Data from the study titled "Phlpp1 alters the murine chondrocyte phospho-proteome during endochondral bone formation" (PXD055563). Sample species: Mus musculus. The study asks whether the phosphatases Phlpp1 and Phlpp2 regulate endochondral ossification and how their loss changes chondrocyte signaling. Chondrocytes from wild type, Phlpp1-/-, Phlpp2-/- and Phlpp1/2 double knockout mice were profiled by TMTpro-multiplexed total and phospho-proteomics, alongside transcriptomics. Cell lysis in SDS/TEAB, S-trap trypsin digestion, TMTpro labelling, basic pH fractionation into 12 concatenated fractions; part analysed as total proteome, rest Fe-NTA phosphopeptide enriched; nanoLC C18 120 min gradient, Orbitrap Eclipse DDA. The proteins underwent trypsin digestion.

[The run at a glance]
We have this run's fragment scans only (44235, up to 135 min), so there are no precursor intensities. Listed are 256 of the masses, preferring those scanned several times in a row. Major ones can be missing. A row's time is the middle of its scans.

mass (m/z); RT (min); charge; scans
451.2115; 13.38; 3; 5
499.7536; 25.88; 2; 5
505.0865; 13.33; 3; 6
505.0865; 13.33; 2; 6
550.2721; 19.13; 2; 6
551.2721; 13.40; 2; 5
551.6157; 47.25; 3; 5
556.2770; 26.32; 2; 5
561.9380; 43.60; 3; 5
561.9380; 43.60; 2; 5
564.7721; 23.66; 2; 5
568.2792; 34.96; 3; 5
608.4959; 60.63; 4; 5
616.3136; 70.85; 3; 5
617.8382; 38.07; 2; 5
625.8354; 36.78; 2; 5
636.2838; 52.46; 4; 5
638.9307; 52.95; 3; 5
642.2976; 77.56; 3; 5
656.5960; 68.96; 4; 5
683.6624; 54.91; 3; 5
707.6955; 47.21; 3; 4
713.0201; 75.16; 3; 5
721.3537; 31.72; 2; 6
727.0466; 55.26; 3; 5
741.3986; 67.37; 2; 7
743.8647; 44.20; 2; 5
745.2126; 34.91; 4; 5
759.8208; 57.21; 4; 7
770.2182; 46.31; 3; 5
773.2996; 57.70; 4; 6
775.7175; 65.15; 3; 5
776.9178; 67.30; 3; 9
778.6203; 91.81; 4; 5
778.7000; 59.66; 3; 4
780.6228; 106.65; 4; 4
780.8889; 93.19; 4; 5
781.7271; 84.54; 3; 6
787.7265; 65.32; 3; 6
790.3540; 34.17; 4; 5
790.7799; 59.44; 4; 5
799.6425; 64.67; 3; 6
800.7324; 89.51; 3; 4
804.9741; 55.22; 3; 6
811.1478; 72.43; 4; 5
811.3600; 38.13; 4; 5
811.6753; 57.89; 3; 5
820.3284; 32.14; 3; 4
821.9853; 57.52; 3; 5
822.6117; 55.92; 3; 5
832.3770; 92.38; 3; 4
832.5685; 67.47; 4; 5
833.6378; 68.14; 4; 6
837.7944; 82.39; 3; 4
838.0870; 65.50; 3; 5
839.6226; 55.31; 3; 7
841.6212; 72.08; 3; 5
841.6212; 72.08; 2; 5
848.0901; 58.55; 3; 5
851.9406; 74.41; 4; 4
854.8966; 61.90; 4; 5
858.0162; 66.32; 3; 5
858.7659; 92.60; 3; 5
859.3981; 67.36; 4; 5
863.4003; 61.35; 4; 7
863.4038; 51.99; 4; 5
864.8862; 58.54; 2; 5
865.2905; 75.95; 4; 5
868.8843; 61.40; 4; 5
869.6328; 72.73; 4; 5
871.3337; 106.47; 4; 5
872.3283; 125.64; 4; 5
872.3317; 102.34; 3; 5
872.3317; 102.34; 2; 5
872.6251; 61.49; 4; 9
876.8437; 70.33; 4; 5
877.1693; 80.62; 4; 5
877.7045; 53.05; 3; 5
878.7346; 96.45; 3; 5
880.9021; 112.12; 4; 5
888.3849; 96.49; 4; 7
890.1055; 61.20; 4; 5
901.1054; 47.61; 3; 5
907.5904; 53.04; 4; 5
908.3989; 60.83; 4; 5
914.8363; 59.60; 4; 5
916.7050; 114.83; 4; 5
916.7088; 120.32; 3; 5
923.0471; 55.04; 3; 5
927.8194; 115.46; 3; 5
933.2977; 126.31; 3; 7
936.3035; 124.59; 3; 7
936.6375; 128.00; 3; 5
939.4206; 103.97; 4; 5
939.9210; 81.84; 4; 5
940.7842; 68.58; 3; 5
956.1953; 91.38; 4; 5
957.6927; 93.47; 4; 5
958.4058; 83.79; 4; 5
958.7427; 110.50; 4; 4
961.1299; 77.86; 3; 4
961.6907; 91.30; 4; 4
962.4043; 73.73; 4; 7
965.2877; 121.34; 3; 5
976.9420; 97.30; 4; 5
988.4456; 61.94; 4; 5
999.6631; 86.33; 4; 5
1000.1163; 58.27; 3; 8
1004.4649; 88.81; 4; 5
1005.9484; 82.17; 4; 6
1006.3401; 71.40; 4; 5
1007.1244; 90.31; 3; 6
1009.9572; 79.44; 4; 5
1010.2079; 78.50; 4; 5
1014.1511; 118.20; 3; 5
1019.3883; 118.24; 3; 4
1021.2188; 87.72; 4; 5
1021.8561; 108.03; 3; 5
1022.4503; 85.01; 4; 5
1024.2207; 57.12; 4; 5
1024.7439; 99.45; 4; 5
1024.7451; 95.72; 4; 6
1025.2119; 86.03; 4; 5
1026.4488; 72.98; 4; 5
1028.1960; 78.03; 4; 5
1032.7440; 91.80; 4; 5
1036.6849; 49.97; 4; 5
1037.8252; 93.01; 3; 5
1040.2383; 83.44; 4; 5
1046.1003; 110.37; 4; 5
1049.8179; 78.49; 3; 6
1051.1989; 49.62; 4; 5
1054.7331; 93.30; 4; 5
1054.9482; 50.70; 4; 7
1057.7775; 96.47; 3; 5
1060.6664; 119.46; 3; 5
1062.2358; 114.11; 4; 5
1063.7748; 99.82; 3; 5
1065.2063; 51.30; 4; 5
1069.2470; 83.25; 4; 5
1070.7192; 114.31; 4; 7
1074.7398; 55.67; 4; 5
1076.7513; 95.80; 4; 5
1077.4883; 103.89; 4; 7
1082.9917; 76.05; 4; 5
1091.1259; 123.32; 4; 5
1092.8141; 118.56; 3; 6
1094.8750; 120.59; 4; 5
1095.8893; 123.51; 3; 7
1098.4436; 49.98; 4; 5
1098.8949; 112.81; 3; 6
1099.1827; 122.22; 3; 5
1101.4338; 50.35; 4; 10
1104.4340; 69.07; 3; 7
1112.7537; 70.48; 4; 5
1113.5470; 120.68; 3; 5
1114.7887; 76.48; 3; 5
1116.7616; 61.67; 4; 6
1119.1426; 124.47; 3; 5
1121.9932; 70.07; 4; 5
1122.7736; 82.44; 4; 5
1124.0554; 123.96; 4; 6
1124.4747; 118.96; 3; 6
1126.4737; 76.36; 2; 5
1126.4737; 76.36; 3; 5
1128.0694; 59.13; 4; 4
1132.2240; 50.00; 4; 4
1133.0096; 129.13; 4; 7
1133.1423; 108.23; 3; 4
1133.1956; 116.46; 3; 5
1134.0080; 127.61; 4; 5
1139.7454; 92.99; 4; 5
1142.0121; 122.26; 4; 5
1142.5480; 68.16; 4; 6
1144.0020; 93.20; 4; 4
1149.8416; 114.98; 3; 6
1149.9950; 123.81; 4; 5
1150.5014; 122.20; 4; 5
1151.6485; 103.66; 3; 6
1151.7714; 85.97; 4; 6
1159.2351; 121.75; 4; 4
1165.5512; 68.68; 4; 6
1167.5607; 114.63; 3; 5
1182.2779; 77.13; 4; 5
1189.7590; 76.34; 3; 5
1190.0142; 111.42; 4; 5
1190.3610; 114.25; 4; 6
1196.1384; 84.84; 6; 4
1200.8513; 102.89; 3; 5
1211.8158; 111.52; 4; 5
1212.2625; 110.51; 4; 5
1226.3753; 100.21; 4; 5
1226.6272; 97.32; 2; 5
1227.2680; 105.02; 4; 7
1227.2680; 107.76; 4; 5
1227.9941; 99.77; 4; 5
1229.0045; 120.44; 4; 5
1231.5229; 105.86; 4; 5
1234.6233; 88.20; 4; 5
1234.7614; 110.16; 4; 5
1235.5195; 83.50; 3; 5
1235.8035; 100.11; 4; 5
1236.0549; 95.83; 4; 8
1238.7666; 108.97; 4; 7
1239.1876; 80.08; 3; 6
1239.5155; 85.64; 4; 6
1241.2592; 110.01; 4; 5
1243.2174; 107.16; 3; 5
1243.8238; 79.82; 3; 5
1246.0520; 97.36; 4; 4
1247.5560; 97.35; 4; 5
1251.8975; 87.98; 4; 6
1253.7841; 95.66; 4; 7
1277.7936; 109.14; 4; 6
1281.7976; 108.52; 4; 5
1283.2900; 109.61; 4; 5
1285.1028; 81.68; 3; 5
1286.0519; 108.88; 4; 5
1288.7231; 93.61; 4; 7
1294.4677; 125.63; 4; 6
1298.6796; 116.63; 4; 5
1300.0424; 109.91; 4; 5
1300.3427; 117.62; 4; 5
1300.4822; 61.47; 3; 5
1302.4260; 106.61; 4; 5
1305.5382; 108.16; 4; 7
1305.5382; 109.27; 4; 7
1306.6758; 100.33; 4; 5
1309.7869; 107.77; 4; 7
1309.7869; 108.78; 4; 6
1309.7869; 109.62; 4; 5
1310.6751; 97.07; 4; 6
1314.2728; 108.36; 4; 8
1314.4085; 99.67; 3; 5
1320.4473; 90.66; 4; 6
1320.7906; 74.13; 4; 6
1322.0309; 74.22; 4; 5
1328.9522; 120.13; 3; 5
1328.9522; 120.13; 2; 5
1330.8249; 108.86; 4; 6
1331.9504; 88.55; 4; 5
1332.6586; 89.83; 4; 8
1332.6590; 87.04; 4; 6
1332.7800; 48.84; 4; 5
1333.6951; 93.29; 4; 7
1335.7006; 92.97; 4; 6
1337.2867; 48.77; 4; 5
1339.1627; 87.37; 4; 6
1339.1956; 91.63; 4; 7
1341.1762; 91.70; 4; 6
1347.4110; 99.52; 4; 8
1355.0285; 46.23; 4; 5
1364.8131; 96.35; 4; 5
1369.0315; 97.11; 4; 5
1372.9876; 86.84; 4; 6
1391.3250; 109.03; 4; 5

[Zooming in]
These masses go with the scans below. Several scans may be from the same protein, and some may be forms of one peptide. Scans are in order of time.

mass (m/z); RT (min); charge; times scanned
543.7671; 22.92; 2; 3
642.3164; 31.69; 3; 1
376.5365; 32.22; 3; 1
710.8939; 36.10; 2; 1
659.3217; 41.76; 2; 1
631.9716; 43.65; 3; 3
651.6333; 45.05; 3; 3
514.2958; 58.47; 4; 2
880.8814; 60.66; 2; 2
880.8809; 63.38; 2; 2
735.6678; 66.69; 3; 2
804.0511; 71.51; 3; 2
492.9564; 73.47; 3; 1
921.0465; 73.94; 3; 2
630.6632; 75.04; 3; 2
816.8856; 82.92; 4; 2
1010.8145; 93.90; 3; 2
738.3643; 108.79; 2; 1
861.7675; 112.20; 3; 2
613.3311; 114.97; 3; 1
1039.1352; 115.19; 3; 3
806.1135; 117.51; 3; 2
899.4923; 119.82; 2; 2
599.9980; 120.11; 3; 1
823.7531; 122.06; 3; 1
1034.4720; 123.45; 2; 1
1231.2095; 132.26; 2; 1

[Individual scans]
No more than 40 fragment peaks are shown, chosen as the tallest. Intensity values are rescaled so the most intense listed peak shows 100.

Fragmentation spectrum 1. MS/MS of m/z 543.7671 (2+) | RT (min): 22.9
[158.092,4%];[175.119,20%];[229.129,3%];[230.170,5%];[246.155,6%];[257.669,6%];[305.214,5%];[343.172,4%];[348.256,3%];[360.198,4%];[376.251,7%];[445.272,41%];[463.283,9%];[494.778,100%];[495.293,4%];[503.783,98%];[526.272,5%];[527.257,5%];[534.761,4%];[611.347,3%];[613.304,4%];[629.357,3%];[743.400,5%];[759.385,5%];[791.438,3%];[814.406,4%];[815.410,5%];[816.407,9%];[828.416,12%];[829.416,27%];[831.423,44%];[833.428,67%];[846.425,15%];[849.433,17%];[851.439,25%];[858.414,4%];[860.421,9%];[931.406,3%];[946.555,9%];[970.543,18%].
Fragment annotation:
- 158.09: y1-NH3
- 175.12: y1
- 229.13: y2-NH3
- 246.16: y2
- 305.21: tag ion
- 343.17: y3-NH3
- 348.26: a1
- 360.20: y3
- 376.25: b1
- 445.27: b2-H3PO4
- 494.78: p-H3PO4^2+
- 526.27: y5-H2O
- 527.26: y5-NH3
- 534.76: p-H2O^2+
- 613.30: y6-H3PO4
- 629.36: b4-H3PO4
- 743.40: b5-H3PO4
Plausible peptides: {"[+304.2071]-AS[+79.9663]PSNAR": "weak", "[+304.2071]-ASPS[+79.9663]NAR": "very weak"}
Positional isomers that this scan does not fully resolve.

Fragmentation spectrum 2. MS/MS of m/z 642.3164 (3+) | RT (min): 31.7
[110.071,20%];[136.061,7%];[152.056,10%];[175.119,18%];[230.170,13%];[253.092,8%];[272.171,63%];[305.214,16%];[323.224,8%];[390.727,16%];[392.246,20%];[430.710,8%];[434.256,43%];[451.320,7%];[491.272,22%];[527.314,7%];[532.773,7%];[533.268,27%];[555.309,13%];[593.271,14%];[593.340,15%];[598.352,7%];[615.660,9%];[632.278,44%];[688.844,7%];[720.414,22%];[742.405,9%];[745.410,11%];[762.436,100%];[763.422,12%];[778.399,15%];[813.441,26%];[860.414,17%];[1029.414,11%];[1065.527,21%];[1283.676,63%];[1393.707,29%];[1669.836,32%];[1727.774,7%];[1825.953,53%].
Fragment annotation:
- 110.07: imm H
- 175.12: y1
- 253.09: int(HD)
- 272.17: y2
- 305.21: tag ion
- 430.71: y7^2+
- 434.26: b1
- 533.27: b8^2+
- 742.41: b5
- 762.44: y7-H3PO4
- 778.40: b13-H3PO4^2+
- 813.44: b6
- 860.41: y7
- 1065.53: b8
- 1393.71: y14-H3PO4
Plausible peptides: {"[+304.2071]-EPPGGAHDPAPRS[+79.9663]PR": "strong"}

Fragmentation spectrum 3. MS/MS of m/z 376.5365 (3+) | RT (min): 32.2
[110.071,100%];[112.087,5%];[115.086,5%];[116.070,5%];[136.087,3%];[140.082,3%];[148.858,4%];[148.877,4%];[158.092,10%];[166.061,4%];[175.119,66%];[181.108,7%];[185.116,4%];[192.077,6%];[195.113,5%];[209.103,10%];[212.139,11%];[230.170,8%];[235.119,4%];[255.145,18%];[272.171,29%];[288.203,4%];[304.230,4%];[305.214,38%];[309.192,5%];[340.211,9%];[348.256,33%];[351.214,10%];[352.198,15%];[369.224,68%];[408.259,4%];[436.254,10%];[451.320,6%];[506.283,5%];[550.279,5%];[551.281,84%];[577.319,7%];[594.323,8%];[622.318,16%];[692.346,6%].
Fragment annotation:
- 110.07: imm H
- 112.09: imm R-NH3
- 158.09: y1-NH3
- 175.12: y1
- 181.11: int(AH-CO)
- 185.12: y3^2+
- 195.11: int(PP)
- 209.10: int(AH)
- 235.12: int(HP)
- 255.15: y2-NH3
- 272.17: y2
- 305.21: tag ion
- 351.21: y3-H2O
- 352.20: y3-NH3
- 369.22: y3
- 408.26: a1
- 436.25: b1
- 506.28: y4
- 551.28: b2
- 577.32: y5
- 594.32: a3
- 622.32: b3
- 692.35: y6
Plausible peptides: {"[+304.2071]-MDAHPPR": "very strong"}

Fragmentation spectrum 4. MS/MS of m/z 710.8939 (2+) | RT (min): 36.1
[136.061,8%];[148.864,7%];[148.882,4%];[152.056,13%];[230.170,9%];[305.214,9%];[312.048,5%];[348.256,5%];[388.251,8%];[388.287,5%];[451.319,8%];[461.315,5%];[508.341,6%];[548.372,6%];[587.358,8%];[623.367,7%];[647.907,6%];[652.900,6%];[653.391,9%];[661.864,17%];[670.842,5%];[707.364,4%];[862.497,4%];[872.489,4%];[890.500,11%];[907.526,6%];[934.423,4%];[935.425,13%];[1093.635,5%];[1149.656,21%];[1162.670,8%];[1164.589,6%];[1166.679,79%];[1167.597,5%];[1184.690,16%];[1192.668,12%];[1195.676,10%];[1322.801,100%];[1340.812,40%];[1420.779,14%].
Fragment annotation:
- 305.21: tag ion
- 451.32: y1
- 461.32: b1
- 587.36: b3-H3PO4
- 862.50: y6-H3PO4
- 872.49: b6-H3PO4
- 1420.78: p
Plausible peptides: {"[+304.2071]-RGS[+79.9663]VGEK[+304.2071]": "strong"}

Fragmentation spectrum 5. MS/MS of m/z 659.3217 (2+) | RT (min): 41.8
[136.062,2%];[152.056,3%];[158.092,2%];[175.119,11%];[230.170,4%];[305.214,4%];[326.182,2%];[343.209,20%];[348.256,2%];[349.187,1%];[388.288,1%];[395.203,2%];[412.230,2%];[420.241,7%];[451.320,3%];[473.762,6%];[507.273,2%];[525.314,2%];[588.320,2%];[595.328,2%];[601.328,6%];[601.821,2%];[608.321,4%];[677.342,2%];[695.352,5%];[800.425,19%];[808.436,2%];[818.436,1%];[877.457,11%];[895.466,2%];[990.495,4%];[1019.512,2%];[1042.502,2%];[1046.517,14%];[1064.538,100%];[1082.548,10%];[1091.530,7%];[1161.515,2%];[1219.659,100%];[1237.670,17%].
Fragment annotation:
- 158.09: y1-NH3
- 175.12: y1
- 305.21: tag ion
- 326.18: y3-NH3
- 343.21: y3
- 412.23: y4-H3PO4
- 420.24: b1
- 507.27: b2
- 525.31: y5-H3PO4
- 608.32: b3
- 677.34: b4-H2O
- 695.35: b4
- 800.43: y8-H3PO4
- 808.44: b5
- 877.46: b6-H3PO4
Plausible peptides: {"[+304.2071]-DSTSLS[+79.9663]PAR": "very strong"}

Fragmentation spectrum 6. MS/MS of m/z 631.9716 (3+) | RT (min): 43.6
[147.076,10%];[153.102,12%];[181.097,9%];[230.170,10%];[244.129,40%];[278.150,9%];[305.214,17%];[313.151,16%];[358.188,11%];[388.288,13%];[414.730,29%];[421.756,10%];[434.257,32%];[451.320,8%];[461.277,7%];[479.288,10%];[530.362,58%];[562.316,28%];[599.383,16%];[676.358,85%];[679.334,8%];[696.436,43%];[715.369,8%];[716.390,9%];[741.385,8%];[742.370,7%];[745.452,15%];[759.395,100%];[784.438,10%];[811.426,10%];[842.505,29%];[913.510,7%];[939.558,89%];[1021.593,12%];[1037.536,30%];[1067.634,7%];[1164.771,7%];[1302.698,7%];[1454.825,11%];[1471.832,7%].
Fragment annotation:
- 147.08: y1
- 244.13: y2
- 305.21: tag ion
- 313.15: y3-H3PO4
- 421.76: y5-H3PO4^2+
- 434.26: b1
- 530.36: int(PK[+304.2071])
- 562.32: b2
- 676.36: b3
- 745.45: y4-H3PO4
- 759.40: b4-H3PO4
- 842.51: y5-H3PO4
- 939.56: y6-H3PO4
- 1037.54: y6
Plausible peptides: {"[+304.2071]-EQNT[+79.9663]PPK[+304.2071]S[+79.9663]PQ": "very strong"}

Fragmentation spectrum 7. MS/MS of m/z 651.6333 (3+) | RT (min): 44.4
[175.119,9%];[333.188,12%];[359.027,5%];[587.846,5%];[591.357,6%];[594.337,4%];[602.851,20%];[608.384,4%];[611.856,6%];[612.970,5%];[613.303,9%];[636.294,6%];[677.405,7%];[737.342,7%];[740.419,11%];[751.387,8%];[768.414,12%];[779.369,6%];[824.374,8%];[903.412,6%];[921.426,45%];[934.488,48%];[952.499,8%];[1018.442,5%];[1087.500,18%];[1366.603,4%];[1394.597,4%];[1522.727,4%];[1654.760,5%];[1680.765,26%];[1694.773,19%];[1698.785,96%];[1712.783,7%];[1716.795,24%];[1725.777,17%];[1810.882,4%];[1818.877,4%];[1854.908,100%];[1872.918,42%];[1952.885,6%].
Fragment annotation:
- 175.12: y1
- 333.19: y3
- 591.36: b2-NH3
- 608.38: b2
- 636.29: y6
- 737.34: y7
- 740.42: a3
- 751.39: b3-NH3
- 768.41: b3
- 824.37: y8
- 903.41: y9-H2O
- 921.43: y9
- 934.49: b5-H3PO4
- 1087.50: y11-H3PO4
- 1394.60: y13-H3PO4
- 1522.73: b11-H3PO4
- 1952.89: p
Plausible peptides: {"[+304.2071]-RFC[+57.0215]PS[+79.9663]PSTSSEGTR": "very strong"}

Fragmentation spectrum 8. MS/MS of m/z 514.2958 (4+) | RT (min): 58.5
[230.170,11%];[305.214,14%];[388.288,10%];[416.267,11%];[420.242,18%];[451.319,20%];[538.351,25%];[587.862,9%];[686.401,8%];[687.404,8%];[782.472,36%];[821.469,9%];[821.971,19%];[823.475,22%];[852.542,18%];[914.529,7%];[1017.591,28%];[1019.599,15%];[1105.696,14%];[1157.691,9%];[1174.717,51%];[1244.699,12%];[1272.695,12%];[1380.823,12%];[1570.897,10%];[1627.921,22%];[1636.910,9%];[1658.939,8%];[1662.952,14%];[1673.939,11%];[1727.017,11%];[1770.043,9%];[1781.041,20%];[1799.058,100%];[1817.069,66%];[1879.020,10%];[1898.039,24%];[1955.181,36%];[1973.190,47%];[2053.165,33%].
Fragment annotation:
- 305.21: tag ion
- 420.24: b1
- 451.32: y1
- 538.35: y2
- 587.86: b5-H3PO4^2+
- 782.47: y4
- 852.54: b2
- 1105.70: b4
- 1174.72: b5-H3PO4
- 1244.70: a5
- 1272.70: b5
Plausible peptides: {"[+304.2071]-DK[+304.2071]PRS[+79.9663]PFSK[+304.2071]": "very strong"}

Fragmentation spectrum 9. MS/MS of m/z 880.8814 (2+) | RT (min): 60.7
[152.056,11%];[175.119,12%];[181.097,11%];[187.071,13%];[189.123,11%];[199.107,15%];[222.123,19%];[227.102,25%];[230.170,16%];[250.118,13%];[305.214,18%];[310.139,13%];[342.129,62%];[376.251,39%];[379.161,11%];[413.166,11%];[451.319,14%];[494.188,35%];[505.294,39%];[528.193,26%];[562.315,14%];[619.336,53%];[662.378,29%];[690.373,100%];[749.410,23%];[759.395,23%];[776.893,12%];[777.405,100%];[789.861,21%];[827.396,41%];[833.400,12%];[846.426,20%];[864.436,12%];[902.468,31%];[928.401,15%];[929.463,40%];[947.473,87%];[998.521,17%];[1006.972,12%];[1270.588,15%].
Fragment annotation:
- 187.07: int(EG)
- 189.12: y2
- 199.11: int(PE-CO)
- 227.10: int(PE)
- 305.21: tag ion
- 342.13: int(PED)
- 376.25: b1
- 413.17: int(PEDA)
- 505.29: b2
- 528.19: int(PEDAD)
- 562.32: b3
- 619.34: b4
- 662.38: a5
- 690.37: b5
- 749.41: a6
- 759.40: b6-H2O
- 777.41: b6
- 846.43: b7-H2O
- 864.44: b7
- 947.47: b8-H3PO4
Plausible peptides: {"[+304.2071]-AEGGASST[+79.9663]PEDADGI": "very strong"}

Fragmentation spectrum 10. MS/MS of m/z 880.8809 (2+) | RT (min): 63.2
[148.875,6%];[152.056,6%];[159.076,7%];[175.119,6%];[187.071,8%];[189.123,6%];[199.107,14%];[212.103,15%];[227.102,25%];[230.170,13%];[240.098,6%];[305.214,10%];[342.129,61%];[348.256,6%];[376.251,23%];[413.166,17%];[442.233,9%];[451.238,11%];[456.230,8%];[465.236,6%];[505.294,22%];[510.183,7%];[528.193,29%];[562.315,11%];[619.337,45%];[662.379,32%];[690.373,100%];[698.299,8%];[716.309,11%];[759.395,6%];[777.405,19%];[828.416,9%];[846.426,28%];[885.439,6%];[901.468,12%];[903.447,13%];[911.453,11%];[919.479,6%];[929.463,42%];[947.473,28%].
The same precursor as scan 9, but 3 min later. The peaks in common include scan 9's b1, b2, b3, b4, b5, b6 and y2.
Fragment annotation:
- 159.08: int(AS)
- 187.07: int(EG)
- 189.12: y2
- 199.11: int(PE-CO)
- 227.10: int(PE)
- 305.21: tag ion
- 342.13: int(PED)
- 348.26: a1
- 376.25: b1
- 413.17: int(PEDA)
- 505.29: b2
- 528.19: int(PEDAD)
- 562.32: b3
- 619.34: b4
- 662.38: a5
- 690.37: b5
- 698.30: y7-H2O
- 716.31: y7
- 759.40: b6-H2O
- 777.41: b6
- 846.43: b7-H2O
- 947.47: b8-H3PO4
Plausible peptides: {"[+304.2071]-AEGGASST[+79.9663]PEDADGI": "weak", "[+304.2071]-AEGGASS[+79.9663]TPEDADGI": "weak"}
Positional isomers that this scan does not fully resolve.

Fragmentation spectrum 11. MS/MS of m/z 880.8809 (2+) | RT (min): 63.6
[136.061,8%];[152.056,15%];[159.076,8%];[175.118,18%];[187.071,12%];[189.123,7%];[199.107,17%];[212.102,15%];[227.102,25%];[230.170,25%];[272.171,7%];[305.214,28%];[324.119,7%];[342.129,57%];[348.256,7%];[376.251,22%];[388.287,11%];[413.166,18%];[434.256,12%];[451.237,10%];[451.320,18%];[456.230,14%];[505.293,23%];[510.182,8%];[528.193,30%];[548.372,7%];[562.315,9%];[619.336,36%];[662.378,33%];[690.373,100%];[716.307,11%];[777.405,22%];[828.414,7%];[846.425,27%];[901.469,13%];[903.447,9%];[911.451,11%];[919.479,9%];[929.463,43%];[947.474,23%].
Fragment annotation:
- 189.12: y2
- 305.21: tag ion
- 324.12: int(PED-H2O)
- 342.13: int(PED)
- 348.26: a1
- 376.25: b1
- 413.17: int(PEDA)
- 505.29: b2
- 528.19: int(PEDAD)
- 562.32: b3
- 619.34: b4
- 662.38: a5
- 690.37: b5
- 716.31: y7
- 777.41: b6
- 846.43: b7-H2O
- 947.47: b8-H3PO4
Plausible peptides: {"[+304.2071]-AEGGASST[+79.9663]PEDADGI": "weak", "[+304.2071]-AEGGASS[+79.9663]TPEDADGI": "weak"}
Positional isomers that this scan does not fully resolve.

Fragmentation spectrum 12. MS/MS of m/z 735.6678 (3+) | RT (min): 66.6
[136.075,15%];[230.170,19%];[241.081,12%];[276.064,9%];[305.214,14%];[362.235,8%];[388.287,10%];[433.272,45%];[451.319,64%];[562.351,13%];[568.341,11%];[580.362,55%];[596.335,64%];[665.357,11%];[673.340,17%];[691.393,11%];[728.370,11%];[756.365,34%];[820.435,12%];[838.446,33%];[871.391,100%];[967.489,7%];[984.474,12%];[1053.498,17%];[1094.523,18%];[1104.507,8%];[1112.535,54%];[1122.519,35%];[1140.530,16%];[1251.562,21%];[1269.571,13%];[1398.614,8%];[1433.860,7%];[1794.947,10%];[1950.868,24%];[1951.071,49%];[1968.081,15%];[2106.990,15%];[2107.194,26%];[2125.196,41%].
Fragment annotation:
- 136.08: imm Y
- 276.06: int(C[+57.0215]D)
- 305.21: tag ion
- 362.24: b1
- 433.27: b2
- 451.32: y1
- 562.35: y2-H2O
- 568.34: a3
- 580.36: y2
- 596.34: b3
- 691.39: y3-H2O
- 728.37: a4
- 756.37: b4
- 820.44: y4-H2O
- 838.45: y4
- 871.39: b5
- 967.49: y5
- 984.47: b6
- 1053.50: b7-H3PO4
- 1140.53: b8-H3PO4
- 1269.57: b9-H3PO4
- 1398.61: b10-H3PO4
Plausible peptides: {"[+304.2071]-GAYC[+57.0215]DLS[+79.9663]SEEEEK[+304.2071]": "moderate", "[+304.2071]-GAYC[+57.0215]DLSS[+79.9663]EEEEK[+304.2071]": "very weak"}
Positional isomers that this scan does not fully resolve.

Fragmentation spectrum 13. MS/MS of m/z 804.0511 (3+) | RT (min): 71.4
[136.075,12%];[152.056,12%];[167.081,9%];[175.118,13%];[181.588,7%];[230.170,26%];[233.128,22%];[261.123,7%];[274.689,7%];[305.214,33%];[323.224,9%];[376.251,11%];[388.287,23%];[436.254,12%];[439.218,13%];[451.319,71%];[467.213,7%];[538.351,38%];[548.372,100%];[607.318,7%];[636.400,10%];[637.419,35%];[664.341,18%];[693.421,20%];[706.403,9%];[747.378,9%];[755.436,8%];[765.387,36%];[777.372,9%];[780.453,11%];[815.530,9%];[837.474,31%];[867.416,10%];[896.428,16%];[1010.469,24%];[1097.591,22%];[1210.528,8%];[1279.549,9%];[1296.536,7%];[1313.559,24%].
Fragment annotation:
- 136.08: imm Y
- 233.13: int(PY-CO)
- 261.12: int(PY)
- 305.21: tag ion
- 436.25: b1
- 451.32: y1
- 607.32: b4
- 636.40: y3
- 664.34: b5
- 693.42: y4
- 747.38: b6-H2O
- 765.39: b6
- 780.45: y5
- 837.47: y6
- 896.43: b7
- 1010.47: b8
- 1097.59: y8
- 1296.54: b11-NH3
- 1313.56: b11
Plausible peptides: {"[+304.2071]-MGGGGTMNMGDPYGSGGQK[+304.2071]": "very strong"}

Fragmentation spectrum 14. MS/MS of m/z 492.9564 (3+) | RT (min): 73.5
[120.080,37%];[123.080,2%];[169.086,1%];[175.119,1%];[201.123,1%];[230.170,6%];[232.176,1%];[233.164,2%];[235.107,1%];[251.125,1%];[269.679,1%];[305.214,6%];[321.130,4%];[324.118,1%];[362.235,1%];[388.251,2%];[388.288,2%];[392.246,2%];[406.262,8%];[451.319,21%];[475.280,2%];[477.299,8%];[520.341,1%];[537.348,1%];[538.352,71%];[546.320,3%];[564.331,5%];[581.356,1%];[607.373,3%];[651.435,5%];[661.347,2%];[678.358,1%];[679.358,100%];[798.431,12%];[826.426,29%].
Fragment annotation:
- 120.08: imm F
- 201.12: int(IS)
- 269.68: y2^2+
- 305.21: tag ion
- 406.26: b1
- 451.32: y1
- 477.30: b2
- 520.34: y2-H2O
- 538.35: y2
- 546.32: b3-H2O
- 564.33: b3
- 651.44: y3
- 661.35: b4-H2O
- 679.36: b4
- 798.43: a5
- 826.43: b5
Plausible peptides: {"[+304.2071]-TASDFISK[+304.2071]": "very strong"}

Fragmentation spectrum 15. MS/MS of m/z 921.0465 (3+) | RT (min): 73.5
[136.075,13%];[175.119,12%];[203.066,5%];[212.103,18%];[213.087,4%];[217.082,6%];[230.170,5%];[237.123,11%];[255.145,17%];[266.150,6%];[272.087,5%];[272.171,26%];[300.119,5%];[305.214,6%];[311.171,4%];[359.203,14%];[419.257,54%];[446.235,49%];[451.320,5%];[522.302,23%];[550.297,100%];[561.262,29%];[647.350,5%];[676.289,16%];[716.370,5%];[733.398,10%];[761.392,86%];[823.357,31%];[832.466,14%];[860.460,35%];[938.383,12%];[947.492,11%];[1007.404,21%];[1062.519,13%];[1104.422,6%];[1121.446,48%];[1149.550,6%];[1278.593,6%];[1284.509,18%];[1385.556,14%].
Fragment annotation:
- 136.08: imm Y
- 175.12: y1
- 203.07: int(SD)
- 212.10: int(PN)
- 217.08: int(SE)
- 255.15: y2-NH3
- 272.17: y2
- 305.21: tag ion
- 311.17: int(PNV)
- 359.20: y3
- 419.26: b1
- 446.24: y4
- 522.30: a2
- 550.30: b2
- 561.26: y5
- 647.35: b3
- 676.29: y6
- 733.40: a4
- 761.39: b4
- 823.36: y7
- 832.47: a5
- 860.46: b5
- 938.38: y8
- 947.49: b6
- 1007.40: y9-H3PO4
- 1062.52: b7
- 1121.45: y10-H3PO4
- 1149.55: b8
- 1278.59: b9
- 1284.51: y11-H3PO4
- 1385.56: y12-H3PO4
Plausible peptides: {"[+304.2071]-NMPNVSDSETYNS[+79.9663]DFDDSSPR": "very strong"}

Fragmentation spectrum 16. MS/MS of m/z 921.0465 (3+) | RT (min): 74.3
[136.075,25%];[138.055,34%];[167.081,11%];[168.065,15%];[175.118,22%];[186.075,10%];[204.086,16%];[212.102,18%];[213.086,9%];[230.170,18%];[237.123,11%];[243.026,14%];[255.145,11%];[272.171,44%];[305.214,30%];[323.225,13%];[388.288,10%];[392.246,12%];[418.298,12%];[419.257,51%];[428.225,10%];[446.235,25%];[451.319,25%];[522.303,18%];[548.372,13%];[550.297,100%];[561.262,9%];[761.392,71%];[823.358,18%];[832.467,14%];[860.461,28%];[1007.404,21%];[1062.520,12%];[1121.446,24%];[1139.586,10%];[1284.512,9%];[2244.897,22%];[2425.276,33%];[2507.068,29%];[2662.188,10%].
Same precursor as scan 15. Recurring here: that scan's b4, b5, b7, y1, y2, y4, y5 and y7.
Fragment annotation:
- 136.08: imm Y
- 175.12: y1
- 212.10: int(PN)
- 255.15: y2-NH3
- 272.17: y2
- 305.21: tag ion
- 419.26: b1
- 428.23: y4-H2O
- 446.24: y4
- 522.30: a2
- 550.30: b2
- 561.26: y5
- 761.39: b4
- 823.36: y7
- 832.47: a5
- 860.46: b5
- 1007.40: y9-H3PO4
- 1062.52: b7
- 1121.45: y10-H3PO4
- 1284.51: y11-H3PO4
- 2244.90: y20-H3PO4
Plausible peptides: {"[+304.2071]-NMPNVSDSETYNS[+79.9663]DFDDSSPR": "very strong"}

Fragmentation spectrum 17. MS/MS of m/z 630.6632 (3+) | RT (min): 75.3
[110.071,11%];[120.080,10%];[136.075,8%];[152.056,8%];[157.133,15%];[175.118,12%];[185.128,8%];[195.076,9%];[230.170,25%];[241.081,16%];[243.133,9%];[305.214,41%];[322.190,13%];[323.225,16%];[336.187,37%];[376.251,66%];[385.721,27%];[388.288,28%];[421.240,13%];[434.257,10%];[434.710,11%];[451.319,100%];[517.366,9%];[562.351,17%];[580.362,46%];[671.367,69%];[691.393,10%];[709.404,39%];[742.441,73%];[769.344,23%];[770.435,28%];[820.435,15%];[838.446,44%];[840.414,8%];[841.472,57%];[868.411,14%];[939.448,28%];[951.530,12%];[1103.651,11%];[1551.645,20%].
Fragment annotation:
- 157.13: int(AI-CO)
- 185.13: int(AI)
- 243.13: int(IE)
- 305.21: tag ion
- 376.25: b1
- 451.32: y1
- 562.35: y2-H2O
- 580.36: y2
- 671.37: b4-H3PO4
- 691.39: y3-H2O
- 709.40: y3
- 769.34: b4
- 770.44: b5-H3PO4
- 820.44: y4-H2O
- 838.45: y4
- 840.41: a5
- 841.47: b6-H3PO4
- 868.41: b5
- 939.45: b6
- 951.53: y5
Plausible peptides: {"[+304.2071]-APS[+79.9663]EVAIEEEK[+304.2071]": "very strong"}

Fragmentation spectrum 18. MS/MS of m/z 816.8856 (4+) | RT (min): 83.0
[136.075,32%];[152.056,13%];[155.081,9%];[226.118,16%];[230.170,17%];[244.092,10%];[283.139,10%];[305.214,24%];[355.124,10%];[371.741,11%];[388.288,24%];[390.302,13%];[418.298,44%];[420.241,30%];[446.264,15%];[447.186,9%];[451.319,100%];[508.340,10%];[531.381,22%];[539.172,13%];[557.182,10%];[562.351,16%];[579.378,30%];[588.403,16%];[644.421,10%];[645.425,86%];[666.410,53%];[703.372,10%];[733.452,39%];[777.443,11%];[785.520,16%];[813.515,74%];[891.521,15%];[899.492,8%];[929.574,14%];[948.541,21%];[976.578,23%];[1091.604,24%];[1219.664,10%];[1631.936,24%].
Fragment annotation:
- 136.08: imm Y
- 155.08: int(GP)
- 226.12: int(PQ)
- 244.09: int(DQ)
- 283.14: int(GPQ)
- 305.21: tag ion
- 390.30: a1
- 418.30: b1
- 446.26: y5^2+
- 447.19: int(PAYD)
- 451.32: y1
- 531.38: b2
- 562.35: y2-NH3
- 579.38: y2
- 588.40: b3
- 645.43: b4
- 666.41: y3
- 777.44: y4-NH3
- 785.52: a6
- 813.52: b6
- 891.52: y5
- 948.54: y6
- 976.58: b7
- 1091.60: b8
- 1219.66: b9
Plausible peptides: {"[+304.2071]-ILGGPAYDQQEDGAS[+79.9663]DEGEGPQSQK[+304.2071]": "very strong"}

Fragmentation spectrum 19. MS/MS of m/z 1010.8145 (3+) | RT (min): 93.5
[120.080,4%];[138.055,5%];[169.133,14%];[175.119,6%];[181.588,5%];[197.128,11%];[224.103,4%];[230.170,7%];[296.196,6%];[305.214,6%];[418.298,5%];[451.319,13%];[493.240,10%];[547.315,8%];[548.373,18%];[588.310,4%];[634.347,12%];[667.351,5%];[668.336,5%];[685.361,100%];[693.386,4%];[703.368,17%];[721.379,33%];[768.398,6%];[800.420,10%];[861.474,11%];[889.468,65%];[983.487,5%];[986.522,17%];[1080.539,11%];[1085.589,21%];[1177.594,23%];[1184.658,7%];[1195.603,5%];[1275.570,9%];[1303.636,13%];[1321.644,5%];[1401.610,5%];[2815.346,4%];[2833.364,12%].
Fragment annotation:
- 120.08: imm F
- 169.13: int(PV-CO)
- 175.12: y1
- 197.13: int(PV)
- 296.20: int(PVV)
- 305.21: tag ion
- 547.32: b4
- 588.31: y5
- 634.35: b5
- 667.35: y6-H2O
- 668.34: y6-NH3
- 685.36: y6
- 693.39: a6
- 703.37: b6-H2O
- 721.38: b6
- 768.40: y7-H3PO4
- 800.42: b7-H2O
- 861.47: a8
- 889.47: b8
- 983.49: y10-H3PO4
- 986.52: b9
- 1080.54: y11-H3PO4
- 1085.59: b10
- 1177.59: y12-H3PO4
- 1184.66: b11
- 1275.57: y12
- 1401.61: y14-H3PO4
Plausible peptides: {"[+304.2071]-GGGASSPAPVVFTVGS[+79.9663]PPSGAT[+79.9663]PPQSTR": "moderate", "[+304.2071]-GGGASSPAPVVFT[+79.9663]VGSPPSGAT[+79.9663]PPQSTR": "very weak"}
Positional isomers that this scan does not fully resolve.

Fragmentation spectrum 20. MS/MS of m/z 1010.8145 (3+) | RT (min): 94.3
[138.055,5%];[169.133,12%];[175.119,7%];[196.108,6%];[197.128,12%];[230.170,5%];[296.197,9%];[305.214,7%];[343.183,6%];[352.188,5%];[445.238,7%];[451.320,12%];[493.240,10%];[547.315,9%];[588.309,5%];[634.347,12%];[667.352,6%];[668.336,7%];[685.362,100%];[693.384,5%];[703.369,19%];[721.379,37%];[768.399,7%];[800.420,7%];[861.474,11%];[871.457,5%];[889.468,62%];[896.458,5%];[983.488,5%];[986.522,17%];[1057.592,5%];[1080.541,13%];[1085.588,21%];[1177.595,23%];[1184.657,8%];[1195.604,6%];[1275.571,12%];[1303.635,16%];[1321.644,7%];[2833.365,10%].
Fragment annotation:
- 169.13: int(PV-CO)
- 175.12: y1
- 197.13: int(PV)
- 296.20: int(PVV)
- 305.21: tag ion
- 343.18: y6^2+
- 547.32: b4
- 588.31: y5
- 634.35: b5
- 667.35: y6-H2O
- 668.34: y6-NH3
- 685.36: y6
- 693.38: a6
- 703.37: b6-H2O
- 721.38: b6
- 768.40: y7-H3PO4
- 800.42: b7-H2O
- 861.47: a8
- 871.46: b8-H2O
- 889.47: b8
- 896.46: y9-H3PO4
- 983.49: y10-H3PO4
- 986.52: b9
- 1057.59: a10
- 1080.54: y11-H3PO4
- 1085.59: b10
- 1177.60: y12-H3PO4
- 1184.66: b11
- 1275.57: y12
- 1321.64: y14-H3PO4
Plausible peptides: {"[+304.2071]-GGGASSPAPVVFT[+79.9663]VGSPPSGAT[+79.9663]PPQSTR": "moderate", "[+304.2071]-GGGASSPAPVVFTVGS[+79.9663]PPSGAT[+79.9663]PPQSTR": "very weak"}
Positional isomers that this scan does not fully resolve.

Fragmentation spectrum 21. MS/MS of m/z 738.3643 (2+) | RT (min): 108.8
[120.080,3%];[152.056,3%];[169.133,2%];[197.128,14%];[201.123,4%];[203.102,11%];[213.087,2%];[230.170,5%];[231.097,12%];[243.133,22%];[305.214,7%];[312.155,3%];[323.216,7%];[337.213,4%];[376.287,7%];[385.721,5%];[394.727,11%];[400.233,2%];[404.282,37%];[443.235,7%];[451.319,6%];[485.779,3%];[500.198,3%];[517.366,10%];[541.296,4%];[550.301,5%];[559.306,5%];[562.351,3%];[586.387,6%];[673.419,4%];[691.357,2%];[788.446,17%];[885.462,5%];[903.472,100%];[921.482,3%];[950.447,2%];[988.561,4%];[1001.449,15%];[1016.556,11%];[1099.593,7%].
Fragment annotation:
- 203.10: int(TE-CO)
- 213.09: int(TE-H2O)
- 231.10: int(TE)
- 243.13: y2-H2O
- 305.21: tag ion
- 376.29: a1
- 404.28: b1
- 517.37: b2
- 586.39: b3-H3PO4
- 673.42: b4-H3PO4
- 788.45: b5-H3PO4
- 903.47: b6-H3PO4
- 1001.45: b6
- 1016.56: b7-H3PO4
Plausible peptides: {"[+304.2071]-VIS[+79.9663]SDDLTEL": "strong", "[+304.2071]-VISS[+79.9663]DDLTEL": "very weak"}
Positional isomers that this scan does not fully resolve.

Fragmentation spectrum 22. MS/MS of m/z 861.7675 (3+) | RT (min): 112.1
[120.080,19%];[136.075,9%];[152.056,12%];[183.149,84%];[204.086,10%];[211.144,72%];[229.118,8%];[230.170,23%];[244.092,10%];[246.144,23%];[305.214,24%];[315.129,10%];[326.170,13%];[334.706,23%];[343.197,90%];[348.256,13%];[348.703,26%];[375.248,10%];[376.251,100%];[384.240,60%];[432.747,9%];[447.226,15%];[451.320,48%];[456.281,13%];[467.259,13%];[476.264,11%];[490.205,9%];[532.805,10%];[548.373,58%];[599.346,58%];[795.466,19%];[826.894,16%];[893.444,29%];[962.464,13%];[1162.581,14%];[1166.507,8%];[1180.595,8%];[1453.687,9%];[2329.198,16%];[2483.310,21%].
Fragment annotation:
- 229.12: y2-NH3
- 246.14: y2
- 305.21: tag ion
- 315.13: int(ADQ)
- 326.17: y3-NH3
- 343.20: y3
- 348.26: a1
- 376.25: b1
- 456.28: y4
- 599.35: b4-H3PO4
- 795.47: b6-H3PO4
- 893.44: b6
- 962.46: b7-H2O
- 1162.58: b9-H2O
- 1180.60: b9
- 1453.69: b12
Plausible peptides: {"[+304.2071]-APGS[+79.9663]PVSSLSADQASSSTLLPLN": "strong"}

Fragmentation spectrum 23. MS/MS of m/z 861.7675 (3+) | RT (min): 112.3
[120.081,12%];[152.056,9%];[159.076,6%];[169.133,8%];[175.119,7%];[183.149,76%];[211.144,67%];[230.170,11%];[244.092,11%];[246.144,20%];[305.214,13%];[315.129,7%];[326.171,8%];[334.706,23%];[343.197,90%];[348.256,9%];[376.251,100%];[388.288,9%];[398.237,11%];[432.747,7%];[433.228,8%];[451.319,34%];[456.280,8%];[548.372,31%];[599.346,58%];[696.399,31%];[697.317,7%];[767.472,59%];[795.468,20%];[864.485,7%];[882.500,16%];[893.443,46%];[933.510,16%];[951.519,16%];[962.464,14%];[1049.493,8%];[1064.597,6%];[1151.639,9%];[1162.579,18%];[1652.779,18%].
The same precursor as scan 22 and at about the same time. The peaks in common include scan 22's b1, b6, y2, y3 and y4.
Fragment annotation:
- 159.08: int(SA)
- 183.15: int(LP-CO)
- 211.14: int(LP)
- 244.09: int(DQ)
- 246.14: y2
- 305.21: tag ion
- 315.13: int(ADQ)
- 326.17: y3-NH3
- 343.20: y3
- 348.26: a1
- 376.25: b1
- 456.28: y4
- 599.35: b4-H3PO4
- 696.40: b5-H3PO4
- 697.32: b4
- 795.47: b6-H3PO4
- 882.50: b7-H3PO4
- 893.44: b6
- 962.46: b7-H2O
- 1049.49: b8-H2O
- 1162.58: b9-H2O
- 1652.78: b14
Plausible peptides: {"[+304.2071]-APGS[+79.9663]PVSSLSADQASSSTLLPLN": "strong"}

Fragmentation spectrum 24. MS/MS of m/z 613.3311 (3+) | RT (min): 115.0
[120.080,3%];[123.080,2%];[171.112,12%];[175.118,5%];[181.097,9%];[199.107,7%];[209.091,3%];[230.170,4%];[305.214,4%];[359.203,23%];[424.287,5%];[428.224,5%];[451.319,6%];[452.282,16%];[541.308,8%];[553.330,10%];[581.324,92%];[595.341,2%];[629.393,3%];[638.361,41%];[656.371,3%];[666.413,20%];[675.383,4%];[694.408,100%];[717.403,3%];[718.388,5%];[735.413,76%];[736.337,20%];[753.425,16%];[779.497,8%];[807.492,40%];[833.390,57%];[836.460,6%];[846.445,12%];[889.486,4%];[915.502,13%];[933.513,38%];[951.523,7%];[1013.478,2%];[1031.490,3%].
Fragment annotation:
- 120.08: imm F
- 171.11: int(PT-CO)
- 175.12: y1
- 181.10: int(PT-H2O)
- 199.11: int(PT)
- 305.21: tag ion
- 359.20: y3
- 424.29: a1
- 428.22: y4-H3PO4
- 452.28: b1
- 541.31: y5-H3PO4
- 553.33: a2
- 581.32: b2
- 638.36: y6-H3PO4
- 666.41: a3
- 694.41: b3
- 735.41: y7-H3PO4
- 736.34: y6
- 779.50: a4
- 807.49: b4
- 833.39: y7
- 836.46: y8-H3PO4
- 933.51: y9-H3PO4
- 1013.48: y9-H2O
- 1031.49: y9
Plausible peptides: {"[+304.2071]-FELLPTPPLS[+79.9663]PSR": "very strong"}

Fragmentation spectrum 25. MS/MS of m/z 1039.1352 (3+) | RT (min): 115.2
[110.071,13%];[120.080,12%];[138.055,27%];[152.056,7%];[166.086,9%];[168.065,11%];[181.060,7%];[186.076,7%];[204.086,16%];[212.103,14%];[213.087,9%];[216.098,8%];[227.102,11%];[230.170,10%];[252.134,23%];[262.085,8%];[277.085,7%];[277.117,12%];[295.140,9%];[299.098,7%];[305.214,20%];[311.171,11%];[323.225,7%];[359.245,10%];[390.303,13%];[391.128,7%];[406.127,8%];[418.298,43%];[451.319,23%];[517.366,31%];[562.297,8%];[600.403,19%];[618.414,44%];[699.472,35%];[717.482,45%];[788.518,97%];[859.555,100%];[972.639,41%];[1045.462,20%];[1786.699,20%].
Fragment annotation:
- 120.08: imm F
- 166.09: y1
- 212.10: int(NP)
- 216.10: int(TN)
- 262.09: int(NM[+15.9949])
- 277.09: int(M[+15.9949]E)
- 277.12: y2-H2O
- 305.21: tag ion
- 311.17: int(PNV)
- 390.30: a1
- 391.13: int(NM[+15.9949]E)
- 406.13: int(M[+15.9949]EE)
- 418.30: b1
- 517.37: b2
- 600.40: b3-H2O
- 618.41: b3
- 699.47: b4-H2O
- 717.48: b4
- 788.52: b5
- 859.56: b6
- 972.64: b7
Plausible peptides: {"[+304.2071]-IVTVAAIS[+79.9663]QDSNPAT[+79.9663]PNVSTNM[+15.9949]EEF": "very weak", "[+304.2071]-IVTVAAISQDS[+79.9663]NPAT[+79.9663]PNVSTNM[+15.9949]EEF": "very weak", "[+304.2071]-IVTVAAISQDSNPAT[+79.9663]PNVS[+79.9663]TNM[+15.9949]EEF": "very weak", "[+304.2071]-IVTVAAIS[+79.9663]QDSNPATPNVS[+79.9663]TNM[+15.9949]EEF": "very weak"}
Positional isomers that this scan does not fully resolve.

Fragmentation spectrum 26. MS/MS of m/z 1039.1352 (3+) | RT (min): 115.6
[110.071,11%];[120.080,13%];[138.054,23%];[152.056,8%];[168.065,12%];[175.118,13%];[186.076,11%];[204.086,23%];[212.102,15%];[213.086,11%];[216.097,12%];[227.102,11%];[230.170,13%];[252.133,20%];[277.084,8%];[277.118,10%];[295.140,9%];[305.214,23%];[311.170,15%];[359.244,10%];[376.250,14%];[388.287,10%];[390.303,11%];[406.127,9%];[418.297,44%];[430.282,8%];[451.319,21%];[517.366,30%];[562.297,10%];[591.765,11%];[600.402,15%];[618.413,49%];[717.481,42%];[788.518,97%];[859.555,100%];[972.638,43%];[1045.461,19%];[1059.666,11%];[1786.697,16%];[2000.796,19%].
Fragment annotation:
- 120.08: imm F
- 212.10: int(NP)
- 216.10: int(SQ)
- 277.08: int(M[+15.9949]E)
- 277.12: y2-H2O
- 305.21: tag ion
- 311.17: int(PNV)
- 390.30: a1
- 406.13: int(M[+15.9949]EE)
- 418.30: b1
- 517.37: b2
- 600.40: b3-H2O
- 618.41: b3
- 717.48: b4
- 788.52: b5
- 859.56: b6
- 972.64: b7
- 1059.67: b8
Plausible peptides: {"[+304.2071]-IVTVAAISQDS[+79.9663]NPAT[+79.9663]PNVSTNM[+15.9949]EEF": "very weak", "[+304.2071]-IVTVAAISQDSNPAT[+79.9663]PNVS[+79.9663]TNM[+15.9949]EEF": "very weak", "[+304.2071]-IVTVAAISQDS[+79.9663]NPATPNVS[+79.9663]TNM[+15.9949]EEF": "very weak", "[+304.2071]-IVTVAAISQDSNPAT[+79.9663]PNVST[+79.9663]NM[+15.9949]EEF": "very weak"}
Positional isomers that this scan does not fully resolve.

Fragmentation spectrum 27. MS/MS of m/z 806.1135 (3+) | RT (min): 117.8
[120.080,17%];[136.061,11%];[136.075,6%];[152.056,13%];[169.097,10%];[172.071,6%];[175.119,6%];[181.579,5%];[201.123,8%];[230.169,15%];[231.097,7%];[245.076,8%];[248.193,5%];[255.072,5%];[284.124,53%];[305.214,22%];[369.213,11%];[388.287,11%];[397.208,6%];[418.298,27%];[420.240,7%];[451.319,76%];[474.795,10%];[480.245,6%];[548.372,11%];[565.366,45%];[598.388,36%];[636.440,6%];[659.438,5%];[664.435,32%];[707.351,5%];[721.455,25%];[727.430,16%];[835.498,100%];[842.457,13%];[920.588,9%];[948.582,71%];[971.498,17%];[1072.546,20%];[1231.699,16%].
Fragment annotation:
- 120.08: imm F
- 169.10: int(PA)
- 172.07: int(GN)
- 231.10: int(TE)
- 245.08: int(ED)
- 284.12: int(PAD)
- 305.21: tag ion
- 397.21: int(LPAD)
- 418.30: b1
- 451.32: y1
- 565.37: b2
- 598.39: y2
- 636.44: a3
- 664.44: b3
- 721.46: b4
- 727.43: y3
- 835.50: b5
- 842.46: y4
- 920.59: a6
- 948.58: b6
- 971.50: y5
- 1072.55: y6
- 1231.70: b9
Plausible peptides: {"[+304.2071]-LFVGNLPADITEDEFK[+304.2071]": "very strong"}

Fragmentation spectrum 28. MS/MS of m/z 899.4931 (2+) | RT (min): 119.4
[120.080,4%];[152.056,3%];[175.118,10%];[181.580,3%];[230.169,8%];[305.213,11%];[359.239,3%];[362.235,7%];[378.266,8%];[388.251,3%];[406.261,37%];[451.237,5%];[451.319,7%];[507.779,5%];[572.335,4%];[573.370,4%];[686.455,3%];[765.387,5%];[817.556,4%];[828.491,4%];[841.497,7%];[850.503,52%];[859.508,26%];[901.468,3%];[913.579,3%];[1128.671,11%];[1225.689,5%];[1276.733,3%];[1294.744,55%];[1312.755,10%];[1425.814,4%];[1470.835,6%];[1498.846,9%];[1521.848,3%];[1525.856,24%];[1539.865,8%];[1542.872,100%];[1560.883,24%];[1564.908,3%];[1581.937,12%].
Fragment annotation:
- 175.12: y1
- 305.21: tag ion
- 359.24: y3
- 378.27: a1
- 406.26: b1
- 572.34: b3-H3PO4
- 573.37: y5
- 686.46: y6
- 850.50: p-H3PO4^2+
- 901.47: b6-H3PO4
- 913.58: y8
- 1128.67: y10
- 1294.74: y12-H3PO4
Plausible peptides: {"[+304.2071]-TPS[+79.9663]SQNLLTLLAR": "strong"}

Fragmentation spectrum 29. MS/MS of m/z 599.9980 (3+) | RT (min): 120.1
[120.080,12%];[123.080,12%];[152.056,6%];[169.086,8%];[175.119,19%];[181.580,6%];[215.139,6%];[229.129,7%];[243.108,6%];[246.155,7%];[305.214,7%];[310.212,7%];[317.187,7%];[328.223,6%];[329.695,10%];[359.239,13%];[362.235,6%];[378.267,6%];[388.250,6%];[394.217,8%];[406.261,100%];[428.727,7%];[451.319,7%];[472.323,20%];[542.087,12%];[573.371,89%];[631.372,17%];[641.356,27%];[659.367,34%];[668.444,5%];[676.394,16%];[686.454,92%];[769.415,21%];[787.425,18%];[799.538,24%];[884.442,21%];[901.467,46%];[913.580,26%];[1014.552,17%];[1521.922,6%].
The same neutral mass as scan 28, in a different charge state. Shared peaks include scan 28's b1, y1, y3, y5, y6 and y8.
Fragment annotation:
- 175.12: y1
- 215.14: int(LT)
- 229.13: y2-NH3
- 243.11: int(QN)
- 246.16: y2
- 305.21: tag ion
- 310.21: int(LLT-H2O)
- 328.22: int(LLT)
- 359.24: y3
- 378.27: a1
- 406.26: b1
- 472.32: y4
- 573.37: y5
- 659.37: b4-H3PO4
- 668.44: y6-H2O
- 686.45: y6
- 787.43: b5-H3PO4
- 799.54: y7
- 901.47: b6-H3PO4
- 913.58: y8
- 1014.55: b7-H3PO4
Plausible peptides: {"[+304.2071]-TPS[+79.9663]SQNLLTLLAR": "weak", "[+304.2071]-TPSS[+79.9663]QNLLTLLAR": "weak"}
Positional isomers that this scan does not fully resolve.

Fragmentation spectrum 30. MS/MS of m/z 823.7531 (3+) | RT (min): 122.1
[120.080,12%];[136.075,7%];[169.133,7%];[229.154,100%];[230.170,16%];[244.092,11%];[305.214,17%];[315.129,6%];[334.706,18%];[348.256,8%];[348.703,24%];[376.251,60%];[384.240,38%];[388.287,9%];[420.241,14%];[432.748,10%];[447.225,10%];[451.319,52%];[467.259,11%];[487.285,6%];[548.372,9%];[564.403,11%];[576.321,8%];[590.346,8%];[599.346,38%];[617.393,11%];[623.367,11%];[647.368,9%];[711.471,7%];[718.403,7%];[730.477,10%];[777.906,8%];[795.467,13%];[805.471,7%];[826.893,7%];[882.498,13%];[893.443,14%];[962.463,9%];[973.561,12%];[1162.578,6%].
Relative to scan 22, the neutral mass is about 114.04 Da lighter. Recurring here: scan 22's b1 and b6. Shifted by that mass: that scan's y3 to 229.15 (y2 here).
Fragment annotation:
- 229.15: y2
- 305.21: tag ion
- 315.13: int(ADQ)
- 348.26: a1
- 376.25: b1
- 599.35: b4-H3PO4
- 795.47: b6-H3PO4
- 882.50: b7-H3PO4
- 893.44: b6
- 962.46: b7-H2O
- 1162.58: b9-H2O
Plausible peptides: {"[+304.2071]-APGS[+79.9663]PVSSLSADQASSSTLLPL": "weak"}

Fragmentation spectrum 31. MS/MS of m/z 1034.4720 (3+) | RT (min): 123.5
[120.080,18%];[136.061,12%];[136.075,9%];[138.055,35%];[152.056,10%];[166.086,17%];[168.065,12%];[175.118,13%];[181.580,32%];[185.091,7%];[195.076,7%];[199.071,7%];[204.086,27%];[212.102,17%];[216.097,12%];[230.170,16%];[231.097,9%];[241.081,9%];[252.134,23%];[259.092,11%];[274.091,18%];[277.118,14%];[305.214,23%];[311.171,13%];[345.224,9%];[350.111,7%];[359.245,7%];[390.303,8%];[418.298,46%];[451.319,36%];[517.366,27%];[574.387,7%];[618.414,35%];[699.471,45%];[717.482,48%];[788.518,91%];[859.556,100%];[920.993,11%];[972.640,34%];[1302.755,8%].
Fragment annotation:
- 120.08: imm F
- 166.09: y1
- 212.10: int(NP)
- 216.10: int(SQ)
- 231.10: int(EE-CO)
- 241.08: int(EE-H2O)
- 259.09: int(EE)
- 277.12: y2-H2O
- 305.21: tag ion
- 311.17: int(PNV)
- 350.11: int(PAT[+79.9663])
- 390.30: a1
- 418.30: b1
- 517.37: b2
- 618.41: b3
- 699.47: b4-H2O
- 717.48: b4
- 788.52: b5
- 859.56: b6
- 972.64: b7
- 1302.76: b10
Plausible peptides: {"[+304.2071]-IVTVAAISQDSNPAT[+79.9663]PNVS[+79.9663]TNMEEF as its M+2 isotope": "very weak", "[+304.2071]-IVTVAAISQDS[+79.9663]NPAT[+79.9663]PNVSTNMEEF as its M+2 isotope": "very weak", "[+304.2071]-IVTVAAISQDSNPAT[+79.9663]PNVST[+79.9663]NMEEF as its M+2 isotope": "very weak", "[+304.2071]-IVTVAAISQDS[+79.9663]NPATPNVS[+79.9663]TNMEEF as its M+2 isotope": "very weak"}
Positional isomers that this scan does not fully resolve.

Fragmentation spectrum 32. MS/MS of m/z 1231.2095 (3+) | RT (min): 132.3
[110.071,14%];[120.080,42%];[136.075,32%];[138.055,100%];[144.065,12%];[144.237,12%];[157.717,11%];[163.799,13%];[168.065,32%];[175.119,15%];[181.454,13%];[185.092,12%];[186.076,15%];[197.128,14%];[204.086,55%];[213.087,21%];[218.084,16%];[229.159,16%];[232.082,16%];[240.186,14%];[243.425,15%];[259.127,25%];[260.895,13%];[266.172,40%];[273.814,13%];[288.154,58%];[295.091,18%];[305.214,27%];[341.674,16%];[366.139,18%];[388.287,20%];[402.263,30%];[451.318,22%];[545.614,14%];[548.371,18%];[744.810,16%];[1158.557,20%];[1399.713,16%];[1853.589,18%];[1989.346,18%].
Fragment annotation: none
Plausible peptides: no confident match

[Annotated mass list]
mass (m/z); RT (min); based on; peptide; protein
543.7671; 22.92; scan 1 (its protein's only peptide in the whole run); [+304.2071]-AS[+79.9663]PSNAR (site uncertain); Cdyl (rests on one peptide)
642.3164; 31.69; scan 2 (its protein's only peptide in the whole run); [+304.2071]-EPPGGAHDPAPRS[+79.9663]PR; Cacna1a (rests on one peptide)
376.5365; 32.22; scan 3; [+304.2071]-MDAHPPR; Gsn
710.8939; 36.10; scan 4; [+304.2071]-RGS[+79.9663]VGEK[+304.2071]; Rab11fip5
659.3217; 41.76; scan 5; [+304.2071]-DSTSLS[+79.9663]PAR; Myc
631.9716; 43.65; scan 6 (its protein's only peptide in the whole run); [+304.2071]-EQNT[+79.9663]PPK[+304.2071]S[+79.9663]PQ; Larp4b (rests on one peptide)
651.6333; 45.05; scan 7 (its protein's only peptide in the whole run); [+304.2071]-RFC[+57.0215]PS[+79.9663]PSTSSEGTR; Dck (rests on one peptide)
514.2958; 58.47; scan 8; [+304.2071]-DK[+304.2071]PRS[+79.9663]PFSK[+304.2071]; Rab11fip5
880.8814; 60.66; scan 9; [+304.2071]-AEGGASST[+79.9663]PEDADGI; Rnf113a2
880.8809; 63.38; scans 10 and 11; [+304.2071]-AEGGASST[+79.9663]PEDADGI (site uncertain); Rnf113a2
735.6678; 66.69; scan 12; [+304.2071]-GAYC[+57.0215]DLS[+79.9663]SEEEEK[+304.2071] (site uncertain); Rnf113a2
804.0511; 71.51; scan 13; [+304.2071]-MGGGGTMNMGDPYGSGGQK[+304.2071]; Sfpq
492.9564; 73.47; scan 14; [+304.2071]-TASDFISK[+304.2071]; Gsn
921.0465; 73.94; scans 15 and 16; [+304.2071]-NMPNVSDSETYNS[+79.9663]DFDDSSPR; Dnttip2
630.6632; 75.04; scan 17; [+304.2071]-APS[+79.9663]EVAIEEEK[+304.2071]; Dnttip2
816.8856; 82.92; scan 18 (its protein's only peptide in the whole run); [+304.2071]-ILGGPAYDQQEDGAS[+79.9663]DEGEGPQSQK[+304.2071]; Snx25 (rests on one peptide)
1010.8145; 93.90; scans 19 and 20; [+304.2071]-GGGASSPAPVVFTVGS[+79.9663]PPSGAT[+79.9663]PPQSTR (site uncertain); Ulk1
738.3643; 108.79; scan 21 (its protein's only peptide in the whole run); [+304.2071]-VIS[+79.9663]SDDLTEL (site uncertain); Capn6 (rests on one peptide)
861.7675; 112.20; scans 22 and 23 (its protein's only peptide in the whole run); [+304.2071]-APGS[+79.9663]PVSSLSADQASSSTLLPLN; Aspscr1 (rests on one peptide)
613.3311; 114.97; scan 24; [+304.2071]-FELLPTPPLS[+79.9663]PSR; Myc (or a close relative)
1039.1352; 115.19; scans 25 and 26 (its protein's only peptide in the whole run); [+304.2071]-IVTVAAISQDS[+79.9663]NPAT[+79.9663]PNVSTNM[+15.9949]EEF (only a guess); Sp4, if the peptide is right (rests on one peptide)
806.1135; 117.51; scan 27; [+304.2071]-LFVGNLPADITEDEFK[+304.2071]; Sfpq
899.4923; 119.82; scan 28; [+304.2071]-TPS[+79.9663]SQNLLTLLAR; Ulk1
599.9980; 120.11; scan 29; [+304.2071]-TPS[+79.9663]SQNLLTLLAR (site uncertain); Ulk1
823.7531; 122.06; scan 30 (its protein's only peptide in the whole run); [+304.2071]-APGS[+79.9663]PVSSLSADQASSSTLLPL (uncertain); Aspscr1, if the peptide is right (rests on one peptide)
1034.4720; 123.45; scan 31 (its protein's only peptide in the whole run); [+304.2071]-IVTVAAISQDSNPAT[+79.9663]PNVS[+79.9663]TNMEEF as its M+2 isotope (only a guess); Sp4, if the peptide is right (rests on one peptide)
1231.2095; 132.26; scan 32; no label; -

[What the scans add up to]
- Scans 3 and 14: 2 peptides of Gelsolin (Gsn, P13020). These scans cover residues 359-366 and 660-666 of its 780 residues.
- Scans 4 and 8: 2 peptides of Rab11 family-interacting protein 5 (Rab11fip5, Q8R361). These scans cover residues 184-192 and 472-478 of its 645 residues.
- Scans 5 and 24: 2 peptides of Myc proto-oncogene protein (Myc, P01108). These scans cover residues 68-80 and 174-182 of its 454 residues. 1 of the peptides could also come from a close relative.
- Scans 9, 10, 11 and 12: 2 peptides of Ring finger protein 113A2 (Rnf113a2, Q14B01). These scans cover residues 78-90 and 323-337 of its 337 residues.
- Scans 13 and 27: 2 peptides of Splicing factor, proline- and glutamine-rich (Sfpq, Q8VIJ6). These scans cover residues 291-306 and 604-622 of its 699 residues.
- Scans 15, 16 and 17: 2 peptides of Deoxynucleotidyltransferase terminal-interacting protein 2 (Dnttip2, Q8R2M2). These scans cover residues 243-263 and 510-520 of its 758 residues.
- Scans 19, 20, 28 and 29: 2 peptides of Serine/threonine-protein kinase (Ulk1, Q6PB82). These scans cover residues 641-653 and 748-775 of its 1057 residues.